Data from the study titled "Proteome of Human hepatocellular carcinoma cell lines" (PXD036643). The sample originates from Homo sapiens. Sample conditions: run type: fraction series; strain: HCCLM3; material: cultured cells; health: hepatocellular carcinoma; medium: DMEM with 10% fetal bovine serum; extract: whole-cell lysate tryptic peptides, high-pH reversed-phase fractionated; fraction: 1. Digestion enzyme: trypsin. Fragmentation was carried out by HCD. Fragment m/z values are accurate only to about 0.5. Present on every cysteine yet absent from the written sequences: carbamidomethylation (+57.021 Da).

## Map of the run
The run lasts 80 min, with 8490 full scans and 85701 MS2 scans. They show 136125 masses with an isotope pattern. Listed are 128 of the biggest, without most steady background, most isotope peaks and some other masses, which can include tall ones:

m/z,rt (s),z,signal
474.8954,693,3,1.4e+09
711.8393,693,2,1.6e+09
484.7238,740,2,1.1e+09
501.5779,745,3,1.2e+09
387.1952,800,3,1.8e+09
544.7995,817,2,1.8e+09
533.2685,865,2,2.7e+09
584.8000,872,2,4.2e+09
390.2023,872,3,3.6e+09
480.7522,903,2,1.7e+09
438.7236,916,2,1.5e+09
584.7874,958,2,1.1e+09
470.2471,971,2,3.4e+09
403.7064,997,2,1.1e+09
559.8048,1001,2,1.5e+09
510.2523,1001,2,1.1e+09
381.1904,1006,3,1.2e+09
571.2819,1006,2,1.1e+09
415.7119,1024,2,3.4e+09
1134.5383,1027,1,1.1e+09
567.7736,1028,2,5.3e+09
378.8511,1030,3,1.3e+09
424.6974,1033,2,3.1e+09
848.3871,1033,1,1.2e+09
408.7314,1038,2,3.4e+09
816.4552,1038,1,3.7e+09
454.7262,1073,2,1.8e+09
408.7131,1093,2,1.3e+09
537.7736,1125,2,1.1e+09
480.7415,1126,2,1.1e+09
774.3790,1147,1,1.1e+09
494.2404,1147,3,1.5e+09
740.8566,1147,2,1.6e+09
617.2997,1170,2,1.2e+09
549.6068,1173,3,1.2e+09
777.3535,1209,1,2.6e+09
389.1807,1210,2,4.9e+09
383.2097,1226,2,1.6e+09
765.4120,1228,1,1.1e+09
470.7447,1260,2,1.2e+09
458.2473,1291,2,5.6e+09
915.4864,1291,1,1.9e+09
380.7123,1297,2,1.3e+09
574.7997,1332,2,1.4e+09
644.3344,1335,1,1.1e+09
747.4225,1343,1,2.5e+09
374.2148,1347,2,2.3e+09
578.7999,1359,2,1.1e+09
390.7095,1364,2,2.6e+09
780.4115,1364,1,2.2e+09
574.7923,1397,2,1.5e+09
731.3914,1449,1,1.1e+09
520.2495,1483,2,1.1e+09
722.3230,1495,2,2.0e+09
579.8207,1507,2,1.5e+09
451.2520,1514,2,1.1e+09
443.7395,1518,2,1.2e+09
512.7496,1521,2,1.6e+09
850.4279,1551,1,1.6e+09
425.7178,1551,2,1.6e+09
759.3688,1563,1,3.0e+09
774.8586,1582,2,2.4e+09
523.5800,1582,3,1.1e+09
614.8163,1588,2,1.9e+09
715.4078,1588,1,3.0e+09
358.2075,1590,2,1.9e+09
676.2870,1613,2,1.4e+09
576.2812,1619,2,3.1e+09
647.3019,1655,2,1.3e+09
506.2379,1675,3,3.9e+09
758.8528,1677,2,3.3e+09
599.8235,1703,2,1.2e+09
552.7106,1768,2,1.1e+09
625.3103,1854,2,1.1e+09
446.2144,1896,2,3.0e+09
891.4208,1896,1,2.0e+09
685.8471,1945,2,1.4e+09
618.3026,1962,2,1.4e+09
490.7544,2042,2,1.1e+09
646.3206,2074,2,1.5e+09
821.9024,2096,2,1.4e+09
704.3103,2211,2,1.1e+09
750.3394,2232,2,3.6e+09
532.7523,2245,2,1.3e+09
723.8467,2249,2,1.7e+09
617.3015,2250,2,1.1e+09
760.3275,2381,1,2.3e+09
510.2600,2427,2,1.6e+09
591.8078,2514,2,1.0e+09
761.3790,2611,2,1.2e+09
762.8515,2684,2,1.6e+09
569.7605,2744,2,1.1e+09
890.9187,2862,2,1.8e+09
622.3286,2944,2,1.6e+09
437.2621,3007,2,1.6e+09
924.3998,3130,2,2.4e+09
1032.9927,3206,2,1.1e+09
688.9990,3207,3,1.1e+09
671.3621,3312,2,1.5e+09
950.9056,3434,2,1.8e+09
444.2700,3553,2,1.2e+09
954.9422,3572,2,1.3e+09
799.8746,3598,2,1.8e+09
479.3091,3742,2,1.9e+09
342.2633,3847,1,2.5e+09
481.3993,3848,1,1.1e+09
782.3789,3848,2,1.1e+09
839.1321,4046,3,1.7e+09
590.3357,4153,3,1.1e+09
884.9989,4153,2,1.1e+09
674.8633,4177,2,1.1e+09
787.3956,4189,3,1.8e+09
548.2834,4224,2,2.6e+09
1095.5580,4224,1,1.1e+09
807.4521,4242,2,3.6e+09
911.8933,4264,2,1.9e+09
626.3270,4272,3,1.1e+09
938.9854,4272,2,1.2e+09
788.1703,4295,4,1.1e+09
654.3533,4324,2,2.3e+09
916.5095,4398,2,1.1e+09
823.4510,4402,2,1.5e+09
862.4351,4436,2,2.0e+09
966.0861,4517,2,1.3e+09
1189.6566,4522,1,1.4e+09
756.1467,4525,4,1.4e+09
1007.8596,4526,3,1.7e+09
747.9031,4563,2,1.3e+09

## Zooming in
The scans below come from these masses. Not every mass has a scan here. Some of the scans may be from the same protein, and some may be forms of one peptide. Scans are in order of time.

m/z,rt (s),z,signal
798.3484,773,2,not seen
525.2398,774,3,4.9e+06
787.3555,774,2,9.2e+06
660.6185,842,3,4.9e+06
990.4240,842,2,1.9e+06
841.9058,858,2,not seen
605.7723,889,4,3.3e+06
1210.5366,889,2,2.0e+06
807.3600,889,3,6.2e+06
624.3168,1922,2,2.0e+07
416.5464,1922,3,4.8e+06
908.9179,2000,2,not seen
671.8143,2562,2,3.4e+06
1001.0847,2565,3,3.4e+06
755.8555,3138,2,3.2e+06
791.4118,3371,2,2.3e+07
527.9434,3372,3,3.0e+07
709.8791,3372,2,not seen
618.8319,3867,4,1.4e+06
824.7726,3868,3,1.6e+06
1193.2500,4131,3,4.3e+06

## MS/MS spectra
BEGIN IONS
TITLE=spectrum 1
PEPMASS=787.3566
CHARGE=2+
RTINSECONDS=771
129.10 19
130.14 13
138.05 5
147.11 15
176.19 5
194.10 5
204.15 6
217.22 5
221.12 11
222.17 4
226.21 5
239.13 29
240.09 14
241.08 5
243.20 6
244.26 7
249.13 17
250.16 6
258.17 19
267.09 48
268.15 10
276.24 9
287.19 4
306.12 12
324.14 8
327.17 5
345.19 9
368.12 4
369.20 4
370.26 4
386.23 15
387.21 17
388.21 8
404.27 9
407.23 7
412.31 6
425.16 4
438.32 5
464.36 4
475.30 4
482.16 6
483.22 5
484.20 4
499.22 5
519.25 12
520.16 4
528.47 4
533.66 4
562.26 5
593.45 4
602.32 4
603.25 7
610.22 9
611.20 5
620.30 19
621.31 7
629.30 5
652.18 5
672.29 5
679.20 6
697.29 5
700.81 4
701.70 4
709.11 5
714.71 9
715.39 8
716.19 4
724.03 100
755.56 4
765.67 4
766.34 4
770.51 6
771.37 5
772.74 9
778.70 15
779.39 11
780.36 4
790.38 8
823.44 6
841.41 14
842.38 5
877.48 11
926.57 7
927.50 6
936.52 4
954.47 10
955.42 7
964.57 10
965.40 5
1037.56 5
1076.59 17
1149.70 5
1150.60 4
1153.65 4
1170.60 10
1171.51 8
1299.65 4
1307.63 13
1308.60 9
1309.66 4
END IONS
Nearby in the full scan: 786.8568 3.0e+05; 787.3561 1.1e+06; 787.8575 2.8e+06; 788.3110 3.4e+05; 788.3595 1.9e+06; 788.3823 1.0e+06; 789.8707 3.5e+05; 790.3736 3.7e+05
Peak annotations: y1 147.11, y2 276.24, y3 404.27, y4 519.25, y5 620.30, y7 790.38, y8 877.48, y9 964.57, y11 1149.70, y13 1307.63, b2 267.09, b3 324.14, b4 425.16, b5 482.16, b6 610.22, b7 697.29, b9 841.41, b10 954.47, b12 1170.60, y1-H2O 129.10, y2-H2O 258.17, y3-H2O 386.23, y3-NH3 387.21, y5-H2O 602.32, y5-NH3 603.25, y6-H2O 715.39, b2-H2O 249.13, b3-H2O 306.12, b4-H2O 407.23, b5-H2O 464.36, b8-H2O 766.34, b9-H2O 823.44, b10-H2O 936.52, b11-H2O 1037.56, a2 239.13, precursor-H2O(2+) 778.70, y4 isotope 520.16, y5 isotope 621.31, y6-H2O isotope 716.19, b9 isotope 842.38, b10 isotope 955.42, y9 isotope 965.40, y11 isotope 1150.60, b12 isotope 1171.51, y13 isotope 1308.60
Sequences that fit: {"HEGTGQSSGITDQEK": "confident, 99%"}

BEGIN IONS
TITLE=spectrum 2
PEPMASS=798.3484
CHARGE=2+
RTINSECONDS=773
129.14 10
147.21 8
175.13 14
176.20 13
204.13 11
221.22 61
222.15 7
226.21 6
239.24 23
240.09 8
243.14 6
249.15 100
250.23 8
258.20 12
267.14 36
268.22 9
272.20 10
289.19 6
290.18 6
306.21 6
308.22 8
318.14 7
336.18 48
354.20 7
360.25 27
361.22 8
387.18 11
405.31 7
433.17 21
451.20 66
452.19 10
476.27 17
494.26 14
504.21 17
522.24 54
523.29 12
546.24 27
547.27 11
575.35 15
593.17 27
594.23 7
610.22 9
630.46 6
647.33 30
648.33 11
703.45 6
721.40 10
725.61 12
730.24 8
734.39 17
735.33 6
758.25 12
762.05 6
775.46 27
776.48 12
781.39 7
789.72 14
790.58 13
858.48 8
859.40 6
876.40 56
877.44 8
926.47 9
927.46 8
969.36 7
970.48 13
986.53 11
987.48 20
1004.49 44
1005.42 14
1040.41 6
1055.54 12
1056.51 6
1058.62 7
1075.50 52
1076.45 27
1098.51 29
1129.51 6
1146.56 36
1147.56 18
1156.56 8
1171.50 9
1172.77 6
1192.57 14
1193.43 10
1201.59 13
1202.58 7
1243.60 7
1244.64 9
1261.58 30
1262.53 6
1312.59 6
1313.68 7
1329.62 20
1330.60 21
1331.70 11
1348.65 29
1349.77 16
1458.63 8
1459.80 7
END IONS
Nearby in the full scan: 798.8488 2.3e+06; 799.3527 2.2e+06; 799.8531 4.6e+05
Peak annotations: no ion series assigned
Sequences that fit: no peptide assigned

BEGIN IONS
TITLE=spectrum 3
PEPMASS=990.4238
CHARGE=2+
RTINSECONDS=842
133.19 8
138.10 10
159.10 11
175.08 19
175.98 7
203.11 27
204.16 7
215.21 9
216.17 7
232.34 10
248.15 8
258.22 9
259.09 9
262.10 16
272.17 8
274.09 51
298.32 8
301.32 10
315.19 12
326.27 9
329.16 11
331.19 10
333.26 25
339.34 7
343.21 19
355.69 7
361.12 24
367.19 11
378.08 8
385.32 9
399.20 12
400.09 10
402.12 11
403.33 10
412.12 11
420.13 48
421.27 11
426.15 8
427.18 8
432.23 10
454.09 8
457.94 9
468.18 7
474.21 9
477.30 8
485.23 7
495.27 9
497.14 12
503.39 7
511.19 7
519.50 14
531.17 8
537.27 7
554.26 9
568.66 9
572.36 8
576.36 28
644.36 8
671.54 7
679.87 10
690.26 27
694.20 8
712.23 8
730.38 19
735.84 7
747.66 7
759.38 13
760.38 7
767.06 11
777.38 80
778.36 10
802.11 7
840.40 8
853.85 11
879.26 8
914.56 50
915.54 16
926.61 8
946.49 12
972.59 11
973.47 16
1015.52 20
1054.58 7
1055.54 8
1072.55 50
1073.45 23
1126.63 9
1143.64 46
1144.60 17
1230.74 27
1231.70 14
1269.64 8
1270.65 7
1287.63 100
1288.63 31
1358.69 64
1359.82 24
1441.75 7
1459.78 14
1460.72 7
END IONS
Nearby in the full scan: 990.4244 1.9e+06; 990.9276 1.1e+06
Peak annotations: y3 333.26, y4 420.13, y6 576.36, y7 690.26, y8 777.38, y9 914.56, y10 1015.52, y11 1072.55, y12 1143.64, y12(2+) 572.36, y13 1230.74, y14 1287.63, y14(2+) 644.36, y15 1358.69, y15(2+) 679.87, y16 1459.78, y16(2+) 730.38, b2 203.11, b3 274.09, b4 361.12, y3-H2O 315.19, y8-H2O 759.38, y11-H2O 1054.58, y11-NH3 1055.54, y14-H2O 1269.64, y16-H2O 1441.75, b4-H2O 343.21, a2 or y1 175.08, y4 isotope 421.27, y8 isotope 778.36, y9 isotope 915.54, y11 isotope 1073.45, y12 isotope 1144.60, y13 isotope 1231.70, y14 isotope 1288.63, y15 isotope 1359.82, y16 isotope 1460.72
Sequences that fit: {"SDASCTAGSAGTHSNGVSTGR": "confident, 99%"}

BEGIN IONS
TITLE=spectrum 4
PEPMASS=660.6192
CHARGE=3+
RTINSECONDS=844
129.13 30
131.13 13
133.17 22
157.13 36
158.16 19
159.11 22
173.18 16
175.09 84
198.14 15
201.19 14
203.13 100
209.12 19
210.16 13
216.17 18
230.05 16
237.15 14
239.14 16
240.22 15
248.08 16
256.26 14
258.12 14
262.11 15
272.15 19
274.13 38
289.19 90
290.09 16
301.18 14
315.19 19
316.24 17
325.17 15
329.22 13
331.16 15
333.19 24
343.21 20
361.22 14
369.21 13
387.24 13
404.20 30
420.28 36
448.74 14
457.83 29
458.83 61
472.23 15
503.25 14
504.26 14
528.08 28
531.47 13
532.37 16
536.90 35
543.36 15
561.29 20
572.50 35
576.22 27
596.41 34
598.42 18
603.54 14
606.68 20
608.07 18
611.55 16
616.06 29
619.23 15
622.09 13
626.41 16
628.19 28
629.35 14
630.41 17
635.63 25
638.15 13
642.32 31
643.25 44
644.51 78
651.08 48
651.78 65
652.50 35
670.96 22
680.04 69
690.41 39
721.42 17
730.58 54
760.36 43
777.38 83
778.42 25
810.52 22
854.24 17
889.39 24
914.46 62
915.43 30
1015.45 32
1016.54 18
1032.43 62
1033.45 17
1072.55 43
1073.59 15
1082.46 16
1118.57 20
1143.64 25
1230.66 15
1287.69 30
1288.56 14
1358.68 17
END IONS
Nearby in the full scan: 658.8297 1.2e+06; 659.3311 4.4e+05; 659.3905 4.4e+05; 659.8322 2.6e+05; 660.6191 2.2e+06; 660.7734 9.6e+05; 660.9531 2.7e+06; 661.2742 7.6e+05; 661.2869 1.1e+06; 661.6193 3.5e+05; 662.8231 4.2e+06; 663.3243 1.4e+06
The same neutral mass as scan 3, in a different charge state and at about the same time. The peaks in common include scan 3's y12, y12(2+), y13, y14, y14(2+), y15, y15(2+) and y16(2+).
Peak annotations: y1 175.09, y3 333.19, y4 420.28, y6 576.22, y7 690.41, y8 777.38, y9 914.46, y9(2+) 457.83, y10 1015.45, y11 1072.55, y11(2+) 536.90, y12 1143.64, y12(2+) 572.50, y13 1230.66, y13(2+) 616.06, y14 1287.69, y14(2+) 644.51, y15 1358.68, y15(2+) 680.04, y16(2+) 730.58, y17(2+) 810.52, y18(2+) 854.24, y19(2+) 889.39, b2 203.13, b3 274.13, b4 361.22, y1-H2O 157.13, y3-H2O 315.19, y8-NH3 760.36, y8 isotope 778.42, y9 isotope 915.43, y10 isotope 1016.54, y11 isotope 1073.59, y14 isotope 1288.56
Sequences that fit: {"SDASCTAGSAGTHSNGVSTGR": "confident, 99%"}

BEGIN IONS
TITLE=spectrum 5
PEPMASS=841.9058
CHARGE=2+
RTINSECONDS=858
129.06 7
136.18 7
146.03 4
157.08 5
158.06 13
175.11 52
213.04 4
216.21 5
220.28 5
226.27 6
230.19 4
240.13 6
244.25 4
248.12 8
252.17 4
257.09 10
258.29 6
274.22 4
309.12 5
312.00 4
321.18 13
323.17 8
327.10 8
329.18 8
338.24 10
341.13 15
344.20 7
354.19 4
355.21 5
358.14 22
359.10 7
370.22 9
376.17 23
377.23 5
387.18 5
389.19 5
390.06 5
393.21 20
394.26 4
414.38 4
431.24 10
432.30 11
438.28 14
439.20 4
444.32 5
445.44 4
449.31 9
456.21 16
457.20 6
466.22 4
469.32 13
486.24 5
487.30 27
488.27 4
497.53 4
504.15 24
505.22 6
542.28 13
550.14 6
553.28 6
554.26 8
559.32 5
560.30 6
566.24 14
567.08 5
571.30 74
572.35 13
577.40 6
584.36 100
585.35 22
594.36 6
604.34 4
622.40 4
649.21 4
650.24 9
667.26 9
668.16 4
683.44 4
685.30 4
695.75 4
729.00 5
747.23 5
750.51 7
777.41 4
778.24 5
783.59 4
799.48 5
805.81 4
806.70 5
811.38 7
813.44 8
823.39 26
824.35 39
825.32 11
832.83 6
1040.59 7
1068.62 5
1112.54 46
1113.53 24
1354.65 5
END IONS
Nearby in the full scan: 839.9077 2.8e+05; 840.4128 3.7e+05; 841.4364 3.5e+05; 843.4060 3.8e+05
Peak annotations: y1 175.11, y3 387.18, y5 571.30, y13 1354.65, b3 329.18, b6 584.36, b7 685.30, b11 1112.54, y1-H2O 157.08, y1-NH3 158.06, y3-NH3 370.22, y5-H2O 553.28, y5-NH3 554.26, b6-H2O 566.24, b7-H2O 667.26, a5 469.32, y4-H2O or y8(2+) 456.21, b6-H2O isotope 567.08, y5 isotope 572.35, b6 isotope 585.35, b7-H2O isotope 668.16, b11 isotope 1113.53
Sequences that fit: {"ATRPASTSQPDPSPDR": "confident, 99%"}

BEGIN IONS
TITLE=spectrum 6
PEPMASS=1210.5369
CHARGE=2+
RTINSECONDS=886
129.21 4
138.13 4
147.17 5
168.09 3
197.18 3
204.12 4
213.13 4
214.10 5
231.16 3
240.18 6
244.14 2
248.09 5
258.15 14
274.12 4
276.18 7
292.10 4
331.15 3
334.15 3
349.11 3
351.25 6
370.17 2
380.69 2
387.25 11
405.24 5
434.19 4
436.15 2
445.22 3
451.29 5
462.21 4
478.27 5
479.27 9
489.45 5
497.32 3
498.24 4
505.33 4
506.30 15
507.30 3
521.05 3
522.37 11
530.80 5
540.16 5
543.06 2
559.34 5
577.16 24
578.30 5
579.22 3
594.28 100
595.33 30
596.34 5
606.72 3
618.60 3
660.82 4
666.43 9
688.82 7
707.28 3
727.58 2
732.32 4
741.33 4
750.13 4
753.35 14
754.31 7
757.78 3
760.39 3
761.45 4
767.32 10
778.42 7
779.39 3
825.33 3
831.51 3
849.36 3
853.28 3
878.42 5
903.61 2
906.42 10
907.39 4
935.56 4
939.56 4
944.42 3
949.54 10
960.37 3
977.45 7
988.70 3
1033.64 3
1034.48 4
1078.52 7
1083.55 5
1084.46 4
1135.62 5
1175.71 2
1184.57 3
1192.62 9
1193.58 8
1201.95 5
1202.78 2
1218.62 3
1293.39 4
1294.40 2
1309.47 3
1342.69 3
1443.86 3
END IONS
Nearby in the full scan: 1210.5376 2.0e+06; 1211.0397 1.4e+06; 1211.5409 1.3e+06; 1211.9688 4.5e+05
Peak annotations: y1 147.17, y2 276.18, y3 405.24, y4 506.30, y5 666.43, y6 753.35, y8 939.56, y10 1083.55, y11 1184.57, y13 1342.69, b2 214.10, b3 351.25, b4 479.27, b5 594.28, b7 778.42, b8 906.42, b9 977.45, b10 1078.52, b11 1135.62, y2-H2O 258.15, y3-H2O 387.25, b2-NH3 197.18, b3-NH3 334.15, b4-NH3 462.21, b5-NH3 577.16, b7-H2O 760.39, b7-NH3 761.45, b9-NH3 960.37, b12-H2O 1218.62, a4 451.29, a8 878.42, a9 949.54, y4 isotope 507.30, b5-NH3 isotope 578.30, b5 isotope 595.33, y6 isotope 754.31, b7 isotope 779.39, b8 isotope 907.39
Sequences that fit: {"RGHQDPSQATGTTGSSVSCTEEK": "confident, 99%"}

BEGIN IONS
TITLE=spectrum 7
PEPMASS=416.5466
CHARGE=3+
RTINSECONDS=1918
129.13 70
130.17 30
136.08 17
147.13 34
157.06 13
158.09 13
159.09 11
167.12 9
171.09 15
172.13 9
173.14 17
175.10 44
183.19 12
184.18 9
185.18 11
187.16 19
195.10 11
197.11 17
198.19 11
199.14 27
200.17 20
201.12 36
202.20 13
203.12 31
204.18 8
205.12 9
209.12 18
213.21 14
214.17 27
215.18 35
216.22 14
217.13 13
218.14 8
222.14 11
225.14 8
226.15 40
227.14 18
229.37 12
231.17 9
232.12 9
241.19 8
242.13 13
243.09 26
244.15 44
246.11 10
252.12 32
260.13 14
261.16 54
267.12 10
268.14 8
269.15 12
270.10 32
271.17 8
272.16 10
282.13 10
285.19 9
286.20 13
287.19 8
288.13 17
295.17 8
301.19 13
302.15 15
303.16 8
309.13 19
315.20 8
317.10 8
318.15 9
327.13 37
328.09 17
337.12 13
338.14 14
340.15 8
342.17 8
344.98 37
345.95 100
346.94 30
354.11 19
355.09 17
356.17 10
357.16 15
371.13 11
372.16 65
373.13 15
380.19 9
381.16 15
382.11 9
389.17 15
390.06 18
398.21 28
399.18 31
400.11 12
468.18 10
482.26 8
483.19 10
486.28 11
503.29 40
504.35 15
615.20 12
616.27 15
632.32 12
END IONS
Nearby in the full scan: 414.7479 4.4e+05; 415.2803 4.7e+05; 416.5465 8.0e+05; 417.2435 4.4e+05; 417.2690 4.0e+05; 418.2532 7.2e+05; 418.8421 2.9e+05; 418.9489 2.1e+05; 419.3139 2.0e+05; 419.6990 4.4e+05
Peak annotations: y1 147.13, y2 261.16, b2 244.15, b3 372.16, b5 632.32, b5(2+) 317.10, y1-H2O 129.13, b2-H2O 226.15, b4(2+) or y4(2+) 252.12, y4 or b4 503.29, b3 isotope 373.13
Sequences that fit: {"DKQMELLENK": "confident, 99%"}

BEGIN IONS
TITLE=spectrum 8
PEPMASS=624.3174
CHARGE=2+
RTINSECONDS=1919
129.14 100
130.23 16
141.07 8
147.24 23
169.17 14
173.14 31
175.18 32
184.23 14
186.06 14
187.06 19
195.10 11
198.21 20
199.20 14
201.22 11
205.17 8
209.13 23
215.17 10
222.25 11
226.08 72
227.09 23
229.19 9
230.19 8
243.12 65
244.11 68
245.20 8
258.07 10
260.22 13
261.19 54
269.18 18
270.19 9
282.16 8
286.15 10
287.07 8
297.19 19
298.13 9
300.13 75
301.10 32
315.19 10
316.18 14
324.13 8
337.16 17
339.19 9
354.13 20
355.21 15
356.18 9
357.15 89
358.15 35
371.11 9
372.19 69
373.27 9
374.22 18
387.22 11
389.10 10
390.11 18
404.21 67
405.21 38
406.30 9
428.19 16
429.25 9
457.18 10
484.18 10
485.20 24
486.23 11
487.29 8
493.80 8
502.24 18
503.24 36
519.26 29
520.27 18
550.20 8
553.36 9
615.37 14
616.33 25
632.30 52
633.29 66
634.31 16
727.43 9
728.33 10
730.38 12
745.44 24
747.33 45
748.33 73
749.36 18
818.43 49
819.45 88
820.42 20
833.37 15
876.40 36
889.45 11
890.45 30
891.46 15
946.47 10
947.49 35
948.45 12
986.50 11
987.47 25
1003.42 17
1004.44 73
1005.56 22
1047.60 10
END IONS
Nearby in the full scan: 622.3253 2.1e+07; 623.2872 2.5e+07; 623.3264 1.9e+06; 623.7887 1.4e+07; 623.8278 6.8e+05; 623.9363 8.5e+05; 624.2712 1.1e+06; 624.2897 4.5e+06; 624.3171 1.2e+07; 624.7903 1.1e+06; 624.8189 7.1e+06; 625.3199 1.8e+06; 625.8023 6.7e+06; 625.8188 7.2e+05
The same neutral mass as scan 7, at another charge and at about the same time. The peaks in common include scan 7's b2, b3, b5, y1 and y2.
Peak annotations: y1 147.24, y2 261.19, y3 390.11, y5 616.33, y6 745.44, y7 876.40, y8 1004.44, b2 244.11, b3 372.19, b5 632.30, b8 987.47, y1-H2O 129.14, y2-H2O 243.12, y8-H2O 986.50, y8-H2O(2+) 493.80, b2-H2O 226.08, b3-H2O 354.13, b4-H2O 485.20, y4 or b4 503.24, y6-H2O or b6-H2O 727.43, b6-NH3 or y6-NH3 728.33, precursor-H2O(2+) 615.37, b3 isotope 373.27, y8 isotope 1005.56
Sequences that fit: {"DKQMELLENK": "confident, 99%"}

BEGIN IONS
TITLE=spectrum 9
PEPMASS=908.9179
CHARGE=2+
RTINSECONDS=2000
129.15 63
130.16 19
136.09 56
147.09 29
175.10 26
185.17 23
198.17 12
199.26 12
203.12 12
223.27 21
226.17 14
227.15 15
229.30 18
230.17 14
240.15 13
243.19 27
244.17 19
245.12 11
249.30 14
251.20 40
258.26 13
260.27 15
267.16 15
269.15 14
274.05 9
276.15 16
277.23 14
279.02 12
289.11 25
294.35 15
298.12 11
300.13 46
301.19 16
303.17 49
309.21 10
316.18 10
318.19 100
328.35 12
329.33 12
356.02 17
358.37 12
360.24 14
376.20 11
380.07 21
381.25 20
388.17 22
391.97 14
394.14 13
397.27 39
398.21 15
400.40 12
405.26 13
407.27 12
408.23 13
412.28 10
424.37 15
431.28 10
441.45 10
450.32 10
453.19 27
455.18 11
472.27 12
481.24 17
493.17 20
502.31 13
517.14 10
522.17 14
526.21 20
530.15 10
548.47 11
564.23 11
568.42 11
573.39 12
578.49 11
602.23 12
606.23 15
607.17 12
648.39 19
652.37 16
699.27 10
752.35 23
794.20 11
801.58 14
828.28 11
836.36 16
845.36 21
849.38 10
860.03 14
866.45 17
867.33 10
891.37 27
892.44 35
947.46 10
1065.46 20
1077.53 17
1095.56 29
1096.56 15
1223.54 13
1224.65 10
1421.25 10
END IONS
Peak annotations: y1 147.09, y2 260.27, y3 397.27, y4 526.21, y6 752.35, y7 866.45, y9 1095.56, y9(2+) 548.47, y10 1223.54, b2 203.12, b3 318.19, b4 481.24, b7 836.36, b9 1065.46, y1-H2O 129.15, y2-NH3 243.19, y7-NH3 849.38, y9-H2O 1077.53, b3-H2O 300.13, a2 175.10, a4 453.19, Y immonium 136.09, y7 isotope 867.33, y9 isotope 1096.56, y10 isotope 1224.65
Sequences that fit: {"DSDYLKNDNPEEHLK": "confident, 99%"}

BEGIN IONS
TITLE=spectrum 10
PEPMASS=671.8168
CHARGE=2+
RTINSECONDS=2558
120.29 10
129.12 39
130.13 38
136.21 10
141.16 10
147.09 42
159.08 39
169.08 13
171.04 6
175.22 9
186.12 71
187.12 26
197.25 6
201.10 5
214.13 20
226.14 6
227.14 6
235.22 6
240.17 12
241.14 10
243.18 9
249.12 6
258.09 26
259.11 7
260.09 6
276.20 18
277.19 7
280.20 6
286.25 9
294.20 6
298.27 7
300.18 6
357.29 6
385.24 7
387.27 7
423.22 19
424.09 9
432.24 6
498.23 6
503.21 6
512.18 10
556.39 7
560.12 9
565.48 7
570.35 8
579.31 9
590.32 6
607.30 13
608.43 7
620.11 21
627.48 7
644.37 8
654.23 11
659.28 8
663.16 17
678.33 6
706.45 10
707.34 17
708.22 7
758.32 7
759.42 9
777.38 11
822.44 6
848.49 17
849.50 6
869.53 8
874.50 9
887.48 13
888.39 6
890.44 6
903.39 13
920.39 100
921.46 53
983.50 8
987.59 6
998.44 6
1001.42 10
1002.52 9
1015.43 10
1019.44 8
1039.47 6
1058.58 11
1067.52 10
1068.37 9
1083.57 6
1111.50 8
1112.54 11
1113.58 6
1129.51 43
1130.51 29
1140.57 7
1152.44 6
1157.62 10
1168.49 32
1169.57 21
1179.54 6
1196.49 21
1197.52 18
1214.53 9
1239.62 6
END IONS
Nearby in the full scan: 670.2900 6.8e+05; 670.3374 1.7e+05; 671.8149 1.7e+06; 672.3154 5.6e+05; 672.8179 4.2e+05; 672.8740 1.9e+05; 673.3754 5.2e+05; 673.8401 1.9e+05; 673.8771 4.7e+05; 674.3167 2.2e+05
Peak annotations: y1 147.09, y2 276.20, y3 423.22, y4 560.12, y5 659.28, y6 758.32, y7 887.48, y8 1015.43, y9 1129.51, b2 214.13, b8 920.39, b9 1067.52, b10 1196.49, y1-H2O 129.12, y8-NH3 998.44, y9-H2O 1111.50, b8-NH3 903.39, b10-NH3 1179.54, a2 186.12, a3 300.18, a9 1039.47, a10 1168.49, y7 isotope 888.39, b8 isotope 921.46, b9 isotope 1068.37, y9 isotope 1130.51, b10 isotope 1197.52
Sequences that fit: {"NVNQEVVDFEK with a sodium ion in place of a proton (+21.982 Da); the site is not settled": "probable, 90%"}

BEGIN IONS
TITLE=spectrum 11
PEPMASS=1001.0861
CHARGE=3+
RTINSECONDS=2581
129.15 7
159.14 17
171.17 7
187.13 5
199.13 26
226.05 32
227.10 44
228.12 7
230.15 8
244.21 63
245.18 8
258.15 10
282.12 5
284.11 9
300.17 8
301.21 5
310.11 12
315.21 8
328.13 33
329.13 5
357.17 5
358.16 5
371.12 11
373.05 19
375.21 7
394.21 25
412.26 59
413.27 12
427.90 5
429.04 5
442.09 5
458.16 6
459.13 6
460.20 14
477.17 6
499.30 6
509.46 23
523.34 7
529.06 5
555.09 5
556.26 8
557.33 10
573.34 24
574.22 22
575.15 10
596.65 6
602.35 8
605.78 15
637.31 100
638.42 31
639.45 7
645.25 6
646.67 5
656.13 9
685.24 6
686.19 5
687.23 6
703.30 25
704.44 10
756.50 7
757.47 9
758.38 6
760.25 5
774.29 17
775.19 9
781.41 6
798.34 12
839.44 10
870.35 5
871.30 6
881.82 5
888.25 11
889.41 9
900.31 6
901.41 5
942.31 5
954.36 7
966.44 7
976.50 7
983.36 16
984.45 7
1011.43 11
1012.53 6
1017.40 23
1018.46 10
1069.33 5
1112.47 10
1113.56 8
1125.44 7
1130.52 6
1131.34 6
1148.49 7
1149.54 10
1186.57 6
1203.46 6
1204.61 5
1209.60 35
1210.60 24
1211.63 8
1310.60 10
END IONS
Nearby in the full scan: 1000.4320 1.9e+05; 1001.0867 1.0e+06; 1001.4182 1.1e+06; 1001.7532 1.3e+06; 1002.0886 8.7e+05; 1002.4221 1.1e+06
Peak annotations: y2 244.21, y3 315.21, y4 412.26, y6 637.31, y8 839.44, y9 954.36, y10 1011.43, y11 1112.47, y12 1209.60, y13 1310.60, y13(2+) 656.13, b2 187.13, b3 284.11, b7 760.25, b11 1203.46, b21(2+) 1125.44, y1-H2O 129.15, y2-H2O 226.05, y2-NH3 227.10, y4-H2O 394.21, y5-NH3 523.34, b8-H2O 871.30, b9-H2O 942.31, a2 159.14, y4 isotope 413.27, y6 isotope 638.42, y10 isotope 1012.53, y11 isotope 1113.56, y12 isotope 1210.60
Sequences that fit: {"SVPCDSNEANEMMPETPTGDSDPQPAPK": "confident, 99%"}

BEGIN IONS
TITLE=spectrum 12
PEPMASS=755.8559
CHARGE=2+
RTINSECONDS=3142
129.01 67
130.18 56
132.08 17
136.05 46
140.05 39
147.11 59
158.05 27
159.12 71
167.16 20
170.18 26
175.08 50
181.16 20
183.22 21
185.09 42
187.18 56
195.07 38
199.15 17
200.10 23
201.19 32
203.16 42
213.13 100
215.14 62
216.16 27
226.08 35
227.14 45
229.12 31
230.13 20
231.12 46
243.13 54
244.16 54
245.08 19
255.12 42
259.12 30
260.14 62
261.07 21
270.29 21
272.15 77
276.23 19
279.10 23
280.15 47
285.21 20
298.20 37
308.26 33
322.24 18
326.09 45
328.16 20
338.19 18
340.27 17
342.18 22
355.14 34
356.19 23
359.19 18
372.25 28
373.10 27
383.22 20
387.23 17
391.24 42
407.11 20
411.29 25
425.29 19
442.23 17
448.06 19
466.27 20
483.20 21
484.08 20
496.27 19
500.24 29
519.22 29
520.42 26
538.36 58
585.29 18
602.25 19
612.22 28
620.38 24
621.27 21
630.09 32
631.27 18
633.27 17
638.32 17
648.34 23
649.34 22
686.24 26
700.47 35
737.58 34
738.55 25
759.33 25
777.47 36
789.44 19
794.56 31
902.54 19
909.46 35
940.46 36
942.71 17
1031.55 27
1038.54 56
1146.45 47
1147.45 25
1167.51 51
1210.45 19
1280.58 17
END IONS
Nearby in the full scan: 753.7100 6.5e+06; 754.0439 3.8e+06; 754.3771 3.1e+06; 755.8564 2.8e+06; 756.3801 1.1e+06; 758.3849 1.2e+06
Peak annotations: y1 147.11, y2 260.14, y3 391.24, y4 538.36, y6 794.56, y7 909.46, y8 1038.54, y9 1167.51, y10 1280.58, b2 231.12, b5 602.25, y1-H2O 129.01, y5-H2O 648.34, b2-H2O 213.13, b3-H2O 326.09, a2 203.16
Sequences that fit: {"ETLEEDQQFMLK": "confident, 99%"}

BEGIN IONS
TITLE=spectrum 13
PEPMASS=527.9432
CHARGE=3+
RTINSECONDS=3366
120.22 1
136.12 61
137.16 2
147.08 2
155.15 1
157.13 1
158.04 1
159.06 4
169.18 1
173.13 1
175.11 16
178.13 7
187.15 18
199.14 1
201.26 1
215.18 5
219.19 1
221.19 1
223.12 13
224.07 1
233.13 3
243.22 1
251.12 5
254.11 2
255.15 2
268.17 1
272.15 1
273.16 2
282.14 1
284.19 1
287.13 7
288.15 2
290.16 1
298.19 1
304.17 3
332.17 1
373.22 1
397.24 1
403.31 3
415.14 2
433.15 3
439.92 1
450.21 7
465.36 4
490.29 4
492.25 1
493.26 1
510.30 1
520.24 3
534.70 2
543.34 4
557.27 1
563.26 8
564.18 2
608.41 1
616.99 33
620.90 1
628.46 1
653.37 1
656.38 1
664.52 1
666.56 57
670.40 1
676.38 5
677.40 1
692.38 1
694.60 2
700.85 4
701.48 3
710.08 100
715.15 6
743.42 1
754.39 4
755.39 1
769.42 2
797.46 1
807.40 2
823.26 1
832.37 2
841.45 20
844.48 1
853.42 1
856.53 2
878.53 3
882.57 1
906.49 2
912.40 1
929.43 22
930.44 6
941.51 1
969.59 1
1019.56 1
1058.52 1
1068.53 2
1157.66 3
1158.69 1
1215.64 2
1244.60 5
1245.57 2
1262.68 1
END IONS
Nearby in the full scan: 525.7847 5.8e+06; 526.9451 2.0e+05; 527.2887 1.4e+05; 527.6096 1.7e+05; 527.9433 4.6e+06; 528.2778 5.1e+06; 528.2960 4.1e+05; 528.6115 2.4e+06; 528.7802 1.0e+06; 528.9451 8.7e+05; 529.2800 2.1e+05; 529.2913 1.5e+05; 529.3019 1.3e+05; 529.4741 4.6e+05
Peak annotations: y1 175.11, y3 450.21, y4 563.26, y5 676.38, y7 832.37, y8 929.43, y8(2+) 465.36, y9(2+) 543.34, y10(2+) 616.99, y11(2+) 666.56, y12(2+) 710.08, b2 251.12, b8 906.49, y3-NH3 433.15, y12-H2O(2+) 700.85, b2-H2O 233.13, a2 223.12, Y immonium 136.12, y4 isotope 564.18, y5 isotope 677.40, y8 isotope 930.44
Sequences that fit: {"YSVFRPGVLLCDR": "confident, 99%"}

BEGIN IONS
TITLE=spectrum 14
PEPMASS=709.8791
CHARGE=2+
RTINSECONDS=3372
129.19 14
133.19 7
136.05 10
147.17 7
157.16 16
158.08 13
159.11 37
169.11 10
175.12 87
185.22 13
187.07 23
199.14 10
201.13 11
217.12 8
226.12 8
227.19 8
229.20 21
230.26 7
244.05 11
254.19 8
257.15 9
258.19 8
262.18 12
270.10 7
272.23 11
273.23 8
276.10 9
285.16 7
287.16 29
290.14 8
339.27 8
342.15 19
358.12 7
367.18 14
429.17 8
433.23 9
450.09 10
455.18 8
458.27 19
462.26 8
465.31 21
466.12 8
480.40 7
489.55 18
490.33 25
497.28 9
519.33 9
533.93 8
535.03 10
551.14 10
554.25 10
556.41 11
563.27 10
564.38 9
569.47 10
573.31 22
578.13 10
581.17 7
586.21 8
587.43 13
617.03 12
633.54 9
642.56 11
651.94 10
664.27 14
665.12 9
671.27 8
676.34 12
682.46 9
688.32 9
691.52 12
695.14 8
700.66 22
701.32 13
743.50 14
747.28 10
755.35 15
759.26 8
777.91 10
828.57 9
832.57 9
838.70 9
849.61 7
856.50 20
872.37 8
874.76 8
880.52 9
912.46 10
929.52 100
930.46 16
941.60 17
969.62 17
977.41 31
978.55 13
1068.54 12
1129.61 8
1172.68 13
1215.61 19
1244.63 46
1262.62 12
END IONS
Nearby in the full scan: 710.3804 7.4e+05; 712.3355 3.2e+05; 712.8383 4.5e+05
Relative to scan 13, this peptide measures about 163.06 Da lighter. Recurring here: scan 13's y1, y3, y4, y5, y7, y8, y8(2+) and y10(2+). Shifted by that mass: scan 13's b8 to 743.50 (b7 here).
Peak annotations: y1 175.12, y2 290.14, y3 450.09, y4 563.27, y5 676.34, y7 832.57, y8 929.52, y8(2+) 465.31, y10(2+) 617.03, b2 187.07, b4 490.33, b5 587.43, b7 743.50, b8 856.50, b9 969.62, b10 1129.61, b11 1244.63, y1-H2O 157.16, y8-NH3 912.46, y9-NH3 1068.54, y10-NH3 1215.61, b2-H2O 169.11, a2 159.11, a4 462.26, a8 828.57, y8 isotope 930.46
Sequences that fit: {"SVFRPGVLLCDR": "confident, 99%"}

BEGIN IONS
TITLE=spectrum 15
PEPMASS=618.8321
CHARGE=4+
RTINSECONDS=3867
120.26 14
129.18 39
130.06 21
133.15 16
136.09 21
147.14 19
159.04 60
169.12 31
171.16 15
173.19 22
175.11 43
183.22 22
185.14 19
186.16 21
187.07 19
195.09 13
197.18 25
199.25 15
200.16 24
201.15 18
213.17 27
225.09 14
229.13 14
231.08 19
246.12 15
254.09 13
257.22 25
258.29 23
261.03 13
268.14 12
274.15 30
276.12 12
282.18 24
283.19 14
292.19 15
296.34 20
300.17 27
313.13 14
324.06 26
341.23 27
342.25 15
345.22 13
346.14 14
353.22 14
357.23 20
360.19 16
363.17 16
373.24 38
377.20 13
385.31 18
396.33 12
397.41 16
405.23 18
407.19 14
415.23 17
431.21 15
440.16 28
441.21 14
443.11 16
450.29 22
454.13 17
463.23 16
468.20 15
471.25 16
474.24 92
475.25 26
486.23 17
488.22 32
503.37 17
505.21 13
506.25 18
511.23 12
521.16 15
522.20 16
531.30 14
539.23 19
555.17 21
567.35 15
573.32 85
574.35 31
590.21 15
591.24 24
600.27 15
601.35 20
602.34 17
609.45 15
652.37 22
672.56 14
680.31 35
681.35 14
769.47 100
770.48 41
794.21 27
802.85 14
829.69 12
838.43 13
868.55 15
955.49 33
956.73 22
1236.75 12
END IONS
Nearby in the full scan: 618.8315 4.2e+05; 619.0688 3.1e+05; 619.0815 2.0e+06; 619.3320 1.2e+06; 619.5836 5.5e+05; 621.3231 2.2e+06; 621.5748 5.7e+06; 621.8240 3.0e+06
Peak annotations: y1 175.11, y2 274.15, y3 373.24, y4 474.24, y5 573.32, y7 769.47, y7(2+) 385.31, y8 868.55, y9 955.49, y12 1236.75, b2 276.12, b5 567.35, b6 680.31, b15(2+) 802.85, b3-H2O 405.23, b4-NH3 463.23, a5 539.23, a6 652.37, W immonium 159.04, y4 isotope 475.25, y5 isotope 574.35, b6 isotope 681.35, y7 isotope 770.48
Sequences that fit: {"KFFGSLPDSWASGHSVPVVTVVR": "confident, 99%"}

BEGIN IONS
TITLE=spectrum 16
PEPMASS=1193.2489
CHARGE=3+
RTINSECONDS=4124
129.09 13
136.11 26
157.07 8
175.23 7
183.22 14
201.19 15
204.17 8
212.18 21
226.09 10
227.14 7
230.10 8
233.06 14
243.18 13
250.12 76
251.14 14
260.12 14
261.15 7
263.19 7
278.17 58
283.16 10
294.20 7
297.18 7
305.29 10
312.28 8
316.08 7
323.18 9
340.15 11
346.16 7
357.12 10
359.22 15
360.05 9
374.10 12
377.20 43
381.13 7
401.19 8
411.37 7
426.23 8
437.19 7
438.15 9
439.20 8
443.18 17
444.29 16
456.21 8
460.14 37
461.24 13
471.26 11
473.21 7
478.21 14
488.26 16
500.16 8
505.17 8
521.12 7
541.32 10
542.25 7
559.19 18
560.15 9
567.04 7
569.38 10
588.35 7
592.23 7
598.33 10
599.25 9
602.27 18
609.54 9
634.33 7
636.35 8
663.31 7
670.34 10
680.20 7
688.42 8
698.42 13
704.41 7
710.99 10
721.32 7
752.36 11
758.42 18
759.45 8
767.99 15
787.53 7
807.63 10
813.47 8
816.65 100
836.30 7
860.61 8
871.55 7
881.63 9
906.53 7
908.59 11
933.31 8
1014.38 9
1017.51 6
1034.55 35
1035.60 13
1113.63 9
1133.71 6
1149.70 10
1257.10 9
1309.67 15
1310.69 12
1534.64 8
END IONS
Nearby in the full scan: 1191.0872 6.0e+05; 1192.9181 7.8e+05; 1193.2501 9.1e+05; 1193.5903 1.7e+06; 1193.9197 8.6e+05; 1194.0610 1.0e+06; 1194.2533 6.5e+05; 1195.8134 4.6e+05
Peak annotations: y2 204.17, y3 305.29, y5 505.17, y6 602.27, y7 758.42, y8 871.55, y9 1034.55, y10 1149.70, y11 1309.67, y13 1534.64, y13(2+) 767.99, y14(2+) 816.65, y16(2+) 908.59, y23(2+) 1257.10, b2 278.17, b3 377.20, b4 478.21, b7 836.30, b16(2+) 881.63, y1-H2O 129.09, y4-NH3 401.19, y5-NH3 488.26, y9-NH3 1017.51, b2-H2O 260.12, b3-H2O 359.22, b4-H2O 460.14, b5-H2O 559.19, b8-NH3 933.31, a2 250.12, Y immonium 136.11, b4-H2O isotope 461.24, y7 isotope 759.45, y9 isotope 1035.60, y11 isotope 1310.69
Sequences that fit: {"NYVTVMQNNPLTSGLEPSPPQCDYIRPSLTGK picked at isotope +1": "likely, 80%", "NYVTVMQNN[+0.9840]PLTSGLEPSPPQCDYIRPSLTGK": "unlikely, 5%", "NYVTVMQN[+0.9840]NPLTSGLEPSPPQCDYIRPSLTGK": "unlikely, 5%"}

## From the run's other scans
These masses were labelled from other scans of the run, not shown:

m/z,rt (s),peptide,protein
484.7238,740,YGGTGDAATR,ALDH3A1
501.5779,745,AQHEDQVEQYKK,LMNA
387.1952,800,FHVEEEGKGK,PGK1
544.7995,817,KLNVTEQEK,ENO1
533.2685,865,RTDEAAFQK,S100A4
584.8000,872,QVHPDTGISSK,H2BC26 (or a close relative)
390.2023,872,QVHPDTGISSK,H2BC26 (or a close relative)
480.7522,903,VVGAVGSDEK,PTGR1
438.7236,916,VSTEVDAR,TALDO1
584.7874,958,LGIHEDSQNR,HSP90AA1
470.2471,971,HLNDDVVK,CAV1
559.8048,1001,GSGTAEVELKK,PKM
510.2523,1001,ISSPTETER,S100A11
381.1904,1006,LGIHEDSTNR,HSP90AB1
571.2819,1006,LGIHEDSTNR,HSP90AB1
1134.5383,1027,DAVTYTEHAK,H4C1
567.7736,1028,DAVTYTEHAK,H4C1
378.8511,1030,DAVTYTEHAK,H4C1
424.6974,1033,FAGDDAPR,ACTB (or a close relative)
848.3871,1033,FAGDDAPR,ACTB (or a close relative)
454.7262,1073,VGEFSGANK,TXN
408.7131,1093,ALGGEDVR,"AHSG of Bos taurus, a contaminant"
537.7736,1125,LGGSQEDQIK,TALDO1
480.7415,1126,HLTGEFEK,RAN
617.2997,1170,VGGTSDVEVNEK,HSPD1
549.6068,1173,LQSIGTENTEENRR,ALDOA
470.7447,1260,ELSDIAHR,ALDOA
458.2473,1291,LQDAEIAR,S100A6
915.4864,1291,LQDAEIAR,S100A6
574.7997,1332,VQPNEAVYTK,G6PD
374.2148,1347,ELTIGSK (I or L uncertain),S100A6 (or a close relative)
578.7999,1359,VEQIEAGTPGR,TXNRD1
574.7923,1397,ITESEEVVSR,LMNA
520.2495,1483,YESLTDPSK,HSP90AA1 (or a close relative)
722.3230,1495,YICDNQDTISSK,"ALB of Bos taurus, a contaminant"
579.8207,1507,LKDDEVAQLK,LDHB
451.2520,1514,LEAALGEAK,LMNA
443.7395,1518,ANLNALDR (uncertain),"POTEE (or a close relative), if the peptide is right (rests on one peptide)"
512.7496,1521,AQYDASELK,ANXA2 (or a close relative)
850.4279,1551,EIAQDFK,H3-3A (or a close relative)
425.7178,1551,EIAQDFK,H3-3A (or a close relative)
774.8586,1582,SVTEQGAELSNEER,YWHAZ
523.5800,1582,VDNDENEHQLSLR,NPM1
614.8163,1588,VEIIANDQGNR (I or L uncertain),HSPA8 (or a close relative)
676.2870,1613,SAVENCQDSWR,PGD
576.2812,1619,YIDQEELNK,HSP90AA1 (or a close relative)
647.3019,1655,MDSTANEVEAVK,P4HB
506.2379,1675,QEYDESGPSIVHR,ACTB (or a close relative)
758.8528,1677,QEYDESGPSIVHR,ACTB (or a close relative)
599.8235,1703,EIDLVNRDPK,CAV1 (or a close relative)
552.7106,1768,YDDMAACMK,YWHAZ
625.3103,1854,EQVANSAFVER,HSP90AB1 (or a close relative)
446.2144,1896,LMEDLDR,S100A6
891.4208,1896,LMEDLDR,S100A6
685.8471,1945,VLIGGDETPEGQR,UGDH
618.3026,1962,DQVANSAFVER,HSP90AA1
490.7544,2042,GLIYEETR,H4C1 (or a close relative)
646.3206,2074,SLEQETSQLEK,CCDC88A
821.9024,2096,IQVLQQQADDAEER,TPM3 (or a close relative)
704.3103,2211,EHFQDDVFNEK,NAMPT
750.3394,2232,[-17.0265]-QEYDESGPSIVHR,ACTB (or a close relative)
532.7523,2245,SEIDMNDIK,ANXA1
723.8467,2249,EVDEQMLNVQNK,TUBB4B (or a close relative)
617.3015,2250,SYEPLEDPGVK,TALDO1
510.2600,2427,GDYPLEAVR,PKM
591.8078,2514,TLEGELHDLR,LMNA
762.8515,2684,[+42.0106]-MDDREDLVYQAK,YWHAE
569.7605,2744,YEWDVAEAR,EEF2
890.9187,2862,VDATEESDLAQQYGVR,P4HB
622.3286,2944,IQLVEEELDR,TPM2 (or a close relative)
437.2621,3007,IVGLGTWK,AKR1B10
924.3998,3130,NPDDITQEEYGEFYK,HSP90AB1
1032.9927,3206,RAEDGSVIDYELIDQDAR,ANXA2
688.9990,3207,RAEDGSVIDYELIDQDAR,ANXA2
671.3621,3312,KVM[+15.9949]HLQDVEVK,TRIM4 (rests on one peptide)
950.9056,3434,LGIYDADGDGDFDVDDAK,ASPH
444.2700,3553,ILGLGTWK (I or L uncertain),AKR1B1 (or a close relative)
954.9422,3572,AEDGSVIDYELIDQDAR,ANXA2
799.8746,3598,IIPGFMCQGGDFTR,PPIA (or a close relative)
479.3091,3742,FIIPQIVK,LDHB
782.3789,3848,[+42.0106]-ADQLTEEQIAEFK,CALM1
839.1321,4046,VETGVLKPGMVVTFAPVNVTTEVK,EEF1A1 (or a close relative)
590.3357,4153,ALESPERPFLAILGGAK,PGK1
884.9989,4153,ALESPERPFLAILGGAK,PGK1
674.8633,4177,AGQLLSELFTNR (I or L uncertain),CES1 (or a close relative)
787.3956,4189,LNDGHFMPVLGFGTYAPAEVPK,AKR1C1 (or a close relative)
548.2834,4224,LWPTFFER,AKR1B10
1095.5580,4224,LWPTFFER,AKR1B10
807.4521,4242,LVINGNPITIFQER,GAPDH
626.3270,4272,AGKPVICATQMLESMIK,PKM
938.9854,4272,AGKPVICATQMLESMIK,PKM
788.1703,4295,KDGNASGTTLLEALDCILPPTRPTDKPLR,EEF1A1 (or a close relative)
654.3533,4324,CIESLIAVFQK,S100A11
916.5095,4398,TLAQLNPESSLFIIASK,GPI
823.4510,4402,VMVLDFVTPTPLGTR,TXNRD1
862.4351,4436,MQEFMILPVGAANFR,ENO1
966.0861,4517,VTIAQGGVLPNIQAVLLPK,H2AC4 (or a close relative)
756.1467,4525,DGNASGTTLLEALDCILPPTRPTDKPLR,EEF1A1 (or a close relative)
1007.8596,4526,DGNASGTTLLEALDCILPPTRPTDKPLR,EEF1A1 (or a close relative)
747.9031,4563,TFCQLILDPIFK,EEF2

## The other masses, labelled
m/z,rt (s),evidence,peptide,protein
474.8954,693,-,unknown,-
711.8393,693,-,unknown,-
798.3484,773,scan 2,unknown,-
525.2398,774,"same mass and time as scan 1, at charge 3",HEGTGQSSGITDQEK,CNOT10
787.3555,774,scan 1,HEGTGQSSGITDQEK,CNOT10
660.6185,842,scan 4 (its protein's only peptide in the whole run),SDASCTAGSAGTHSNGVSTGR,P2RX4 (rests on one peptide)
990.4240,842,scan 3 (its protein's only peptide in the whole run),SDASCTAGSAGTHSNGVSTGR,P2RX4 (rests on one peptide)
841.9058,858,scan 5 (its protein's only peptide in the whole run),ATRPASTSQPDPSPDR,BCL3 (rests on one peptide)
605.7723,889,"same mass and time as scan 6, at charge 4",RGHQDPSQATGTTGSSVSCTEEK,FAM210B
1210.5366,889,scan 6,RGHQDPSQATGTTGSSVSCTEEK,FAM210B
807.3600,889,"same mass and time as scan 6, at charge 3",RGHQDPSQATGTTGSSVSCTEEK,FAM210B
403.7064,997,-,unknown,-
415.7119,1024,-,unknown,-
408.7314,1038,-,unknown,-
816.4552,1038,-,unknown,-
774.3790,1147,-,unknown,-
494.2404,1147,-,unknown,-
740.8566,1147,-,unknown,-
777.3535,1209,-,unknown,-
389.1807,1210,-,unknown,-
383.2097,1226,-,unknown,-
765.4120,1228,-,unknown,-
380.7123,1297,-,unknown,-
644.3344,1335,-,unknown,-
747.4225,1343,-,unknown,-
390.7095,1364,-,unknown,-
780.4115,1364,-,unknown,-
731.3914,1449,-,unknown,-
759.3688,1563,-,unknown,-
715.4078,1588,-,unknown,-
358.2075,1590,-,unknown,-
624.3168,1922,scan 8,DKQMELLENK,HTATIP2
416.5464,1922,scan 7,DKQMELLENK,HTATIP2
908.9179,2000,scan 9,DSDYLKNDNPEEHLK,MIA3
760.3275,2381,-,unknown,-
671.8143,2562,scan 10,"NVNQEVVDFEK, carrying a sodium ion in place of a proton (+21.982 Da) at an undetermined site",HTATIP2
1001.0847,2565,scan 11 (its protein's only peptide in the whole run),SVPCDSNEANEMMPETPTGDSDPQPAPK,SPANXA1 (rests on one peptide)
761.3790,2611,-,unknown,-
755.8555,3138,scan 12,ETLEEDQQFMLK,SEC63
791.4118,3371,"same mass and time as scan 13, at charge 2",YSVFRPGVLLCDR,HTATIP2
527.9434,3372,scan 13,YSVFRPGVLLCDR,HTATIP2
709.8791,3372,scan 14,SVFRPGVLLCDR,HTATIP2
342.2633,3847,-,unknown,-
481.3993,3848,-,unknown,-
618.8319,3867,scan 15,KFFGSLPDSWASGHSVPVVTVVR,HTATIP2
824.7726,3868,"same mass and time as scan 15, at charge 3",KFFGSLPDSWASGHSVPVVTVVR,HTATIP2
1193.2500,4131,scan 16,NYVTVMQNNPLTSGLEPSPPQCDYIRPSLTGK picked at isotope +1 (modification uncertain),NCK1
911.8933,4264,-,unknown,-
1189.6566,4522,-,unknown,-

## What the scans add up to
- Scans 7, 8, 10, 13, 14 and 15: 5 peptides of Protein HTATIP2 (HTATIP2, Q9BUP3). These scans cover residues 64-74, 162-174, 186-208 and 219-228 of its 242 residues.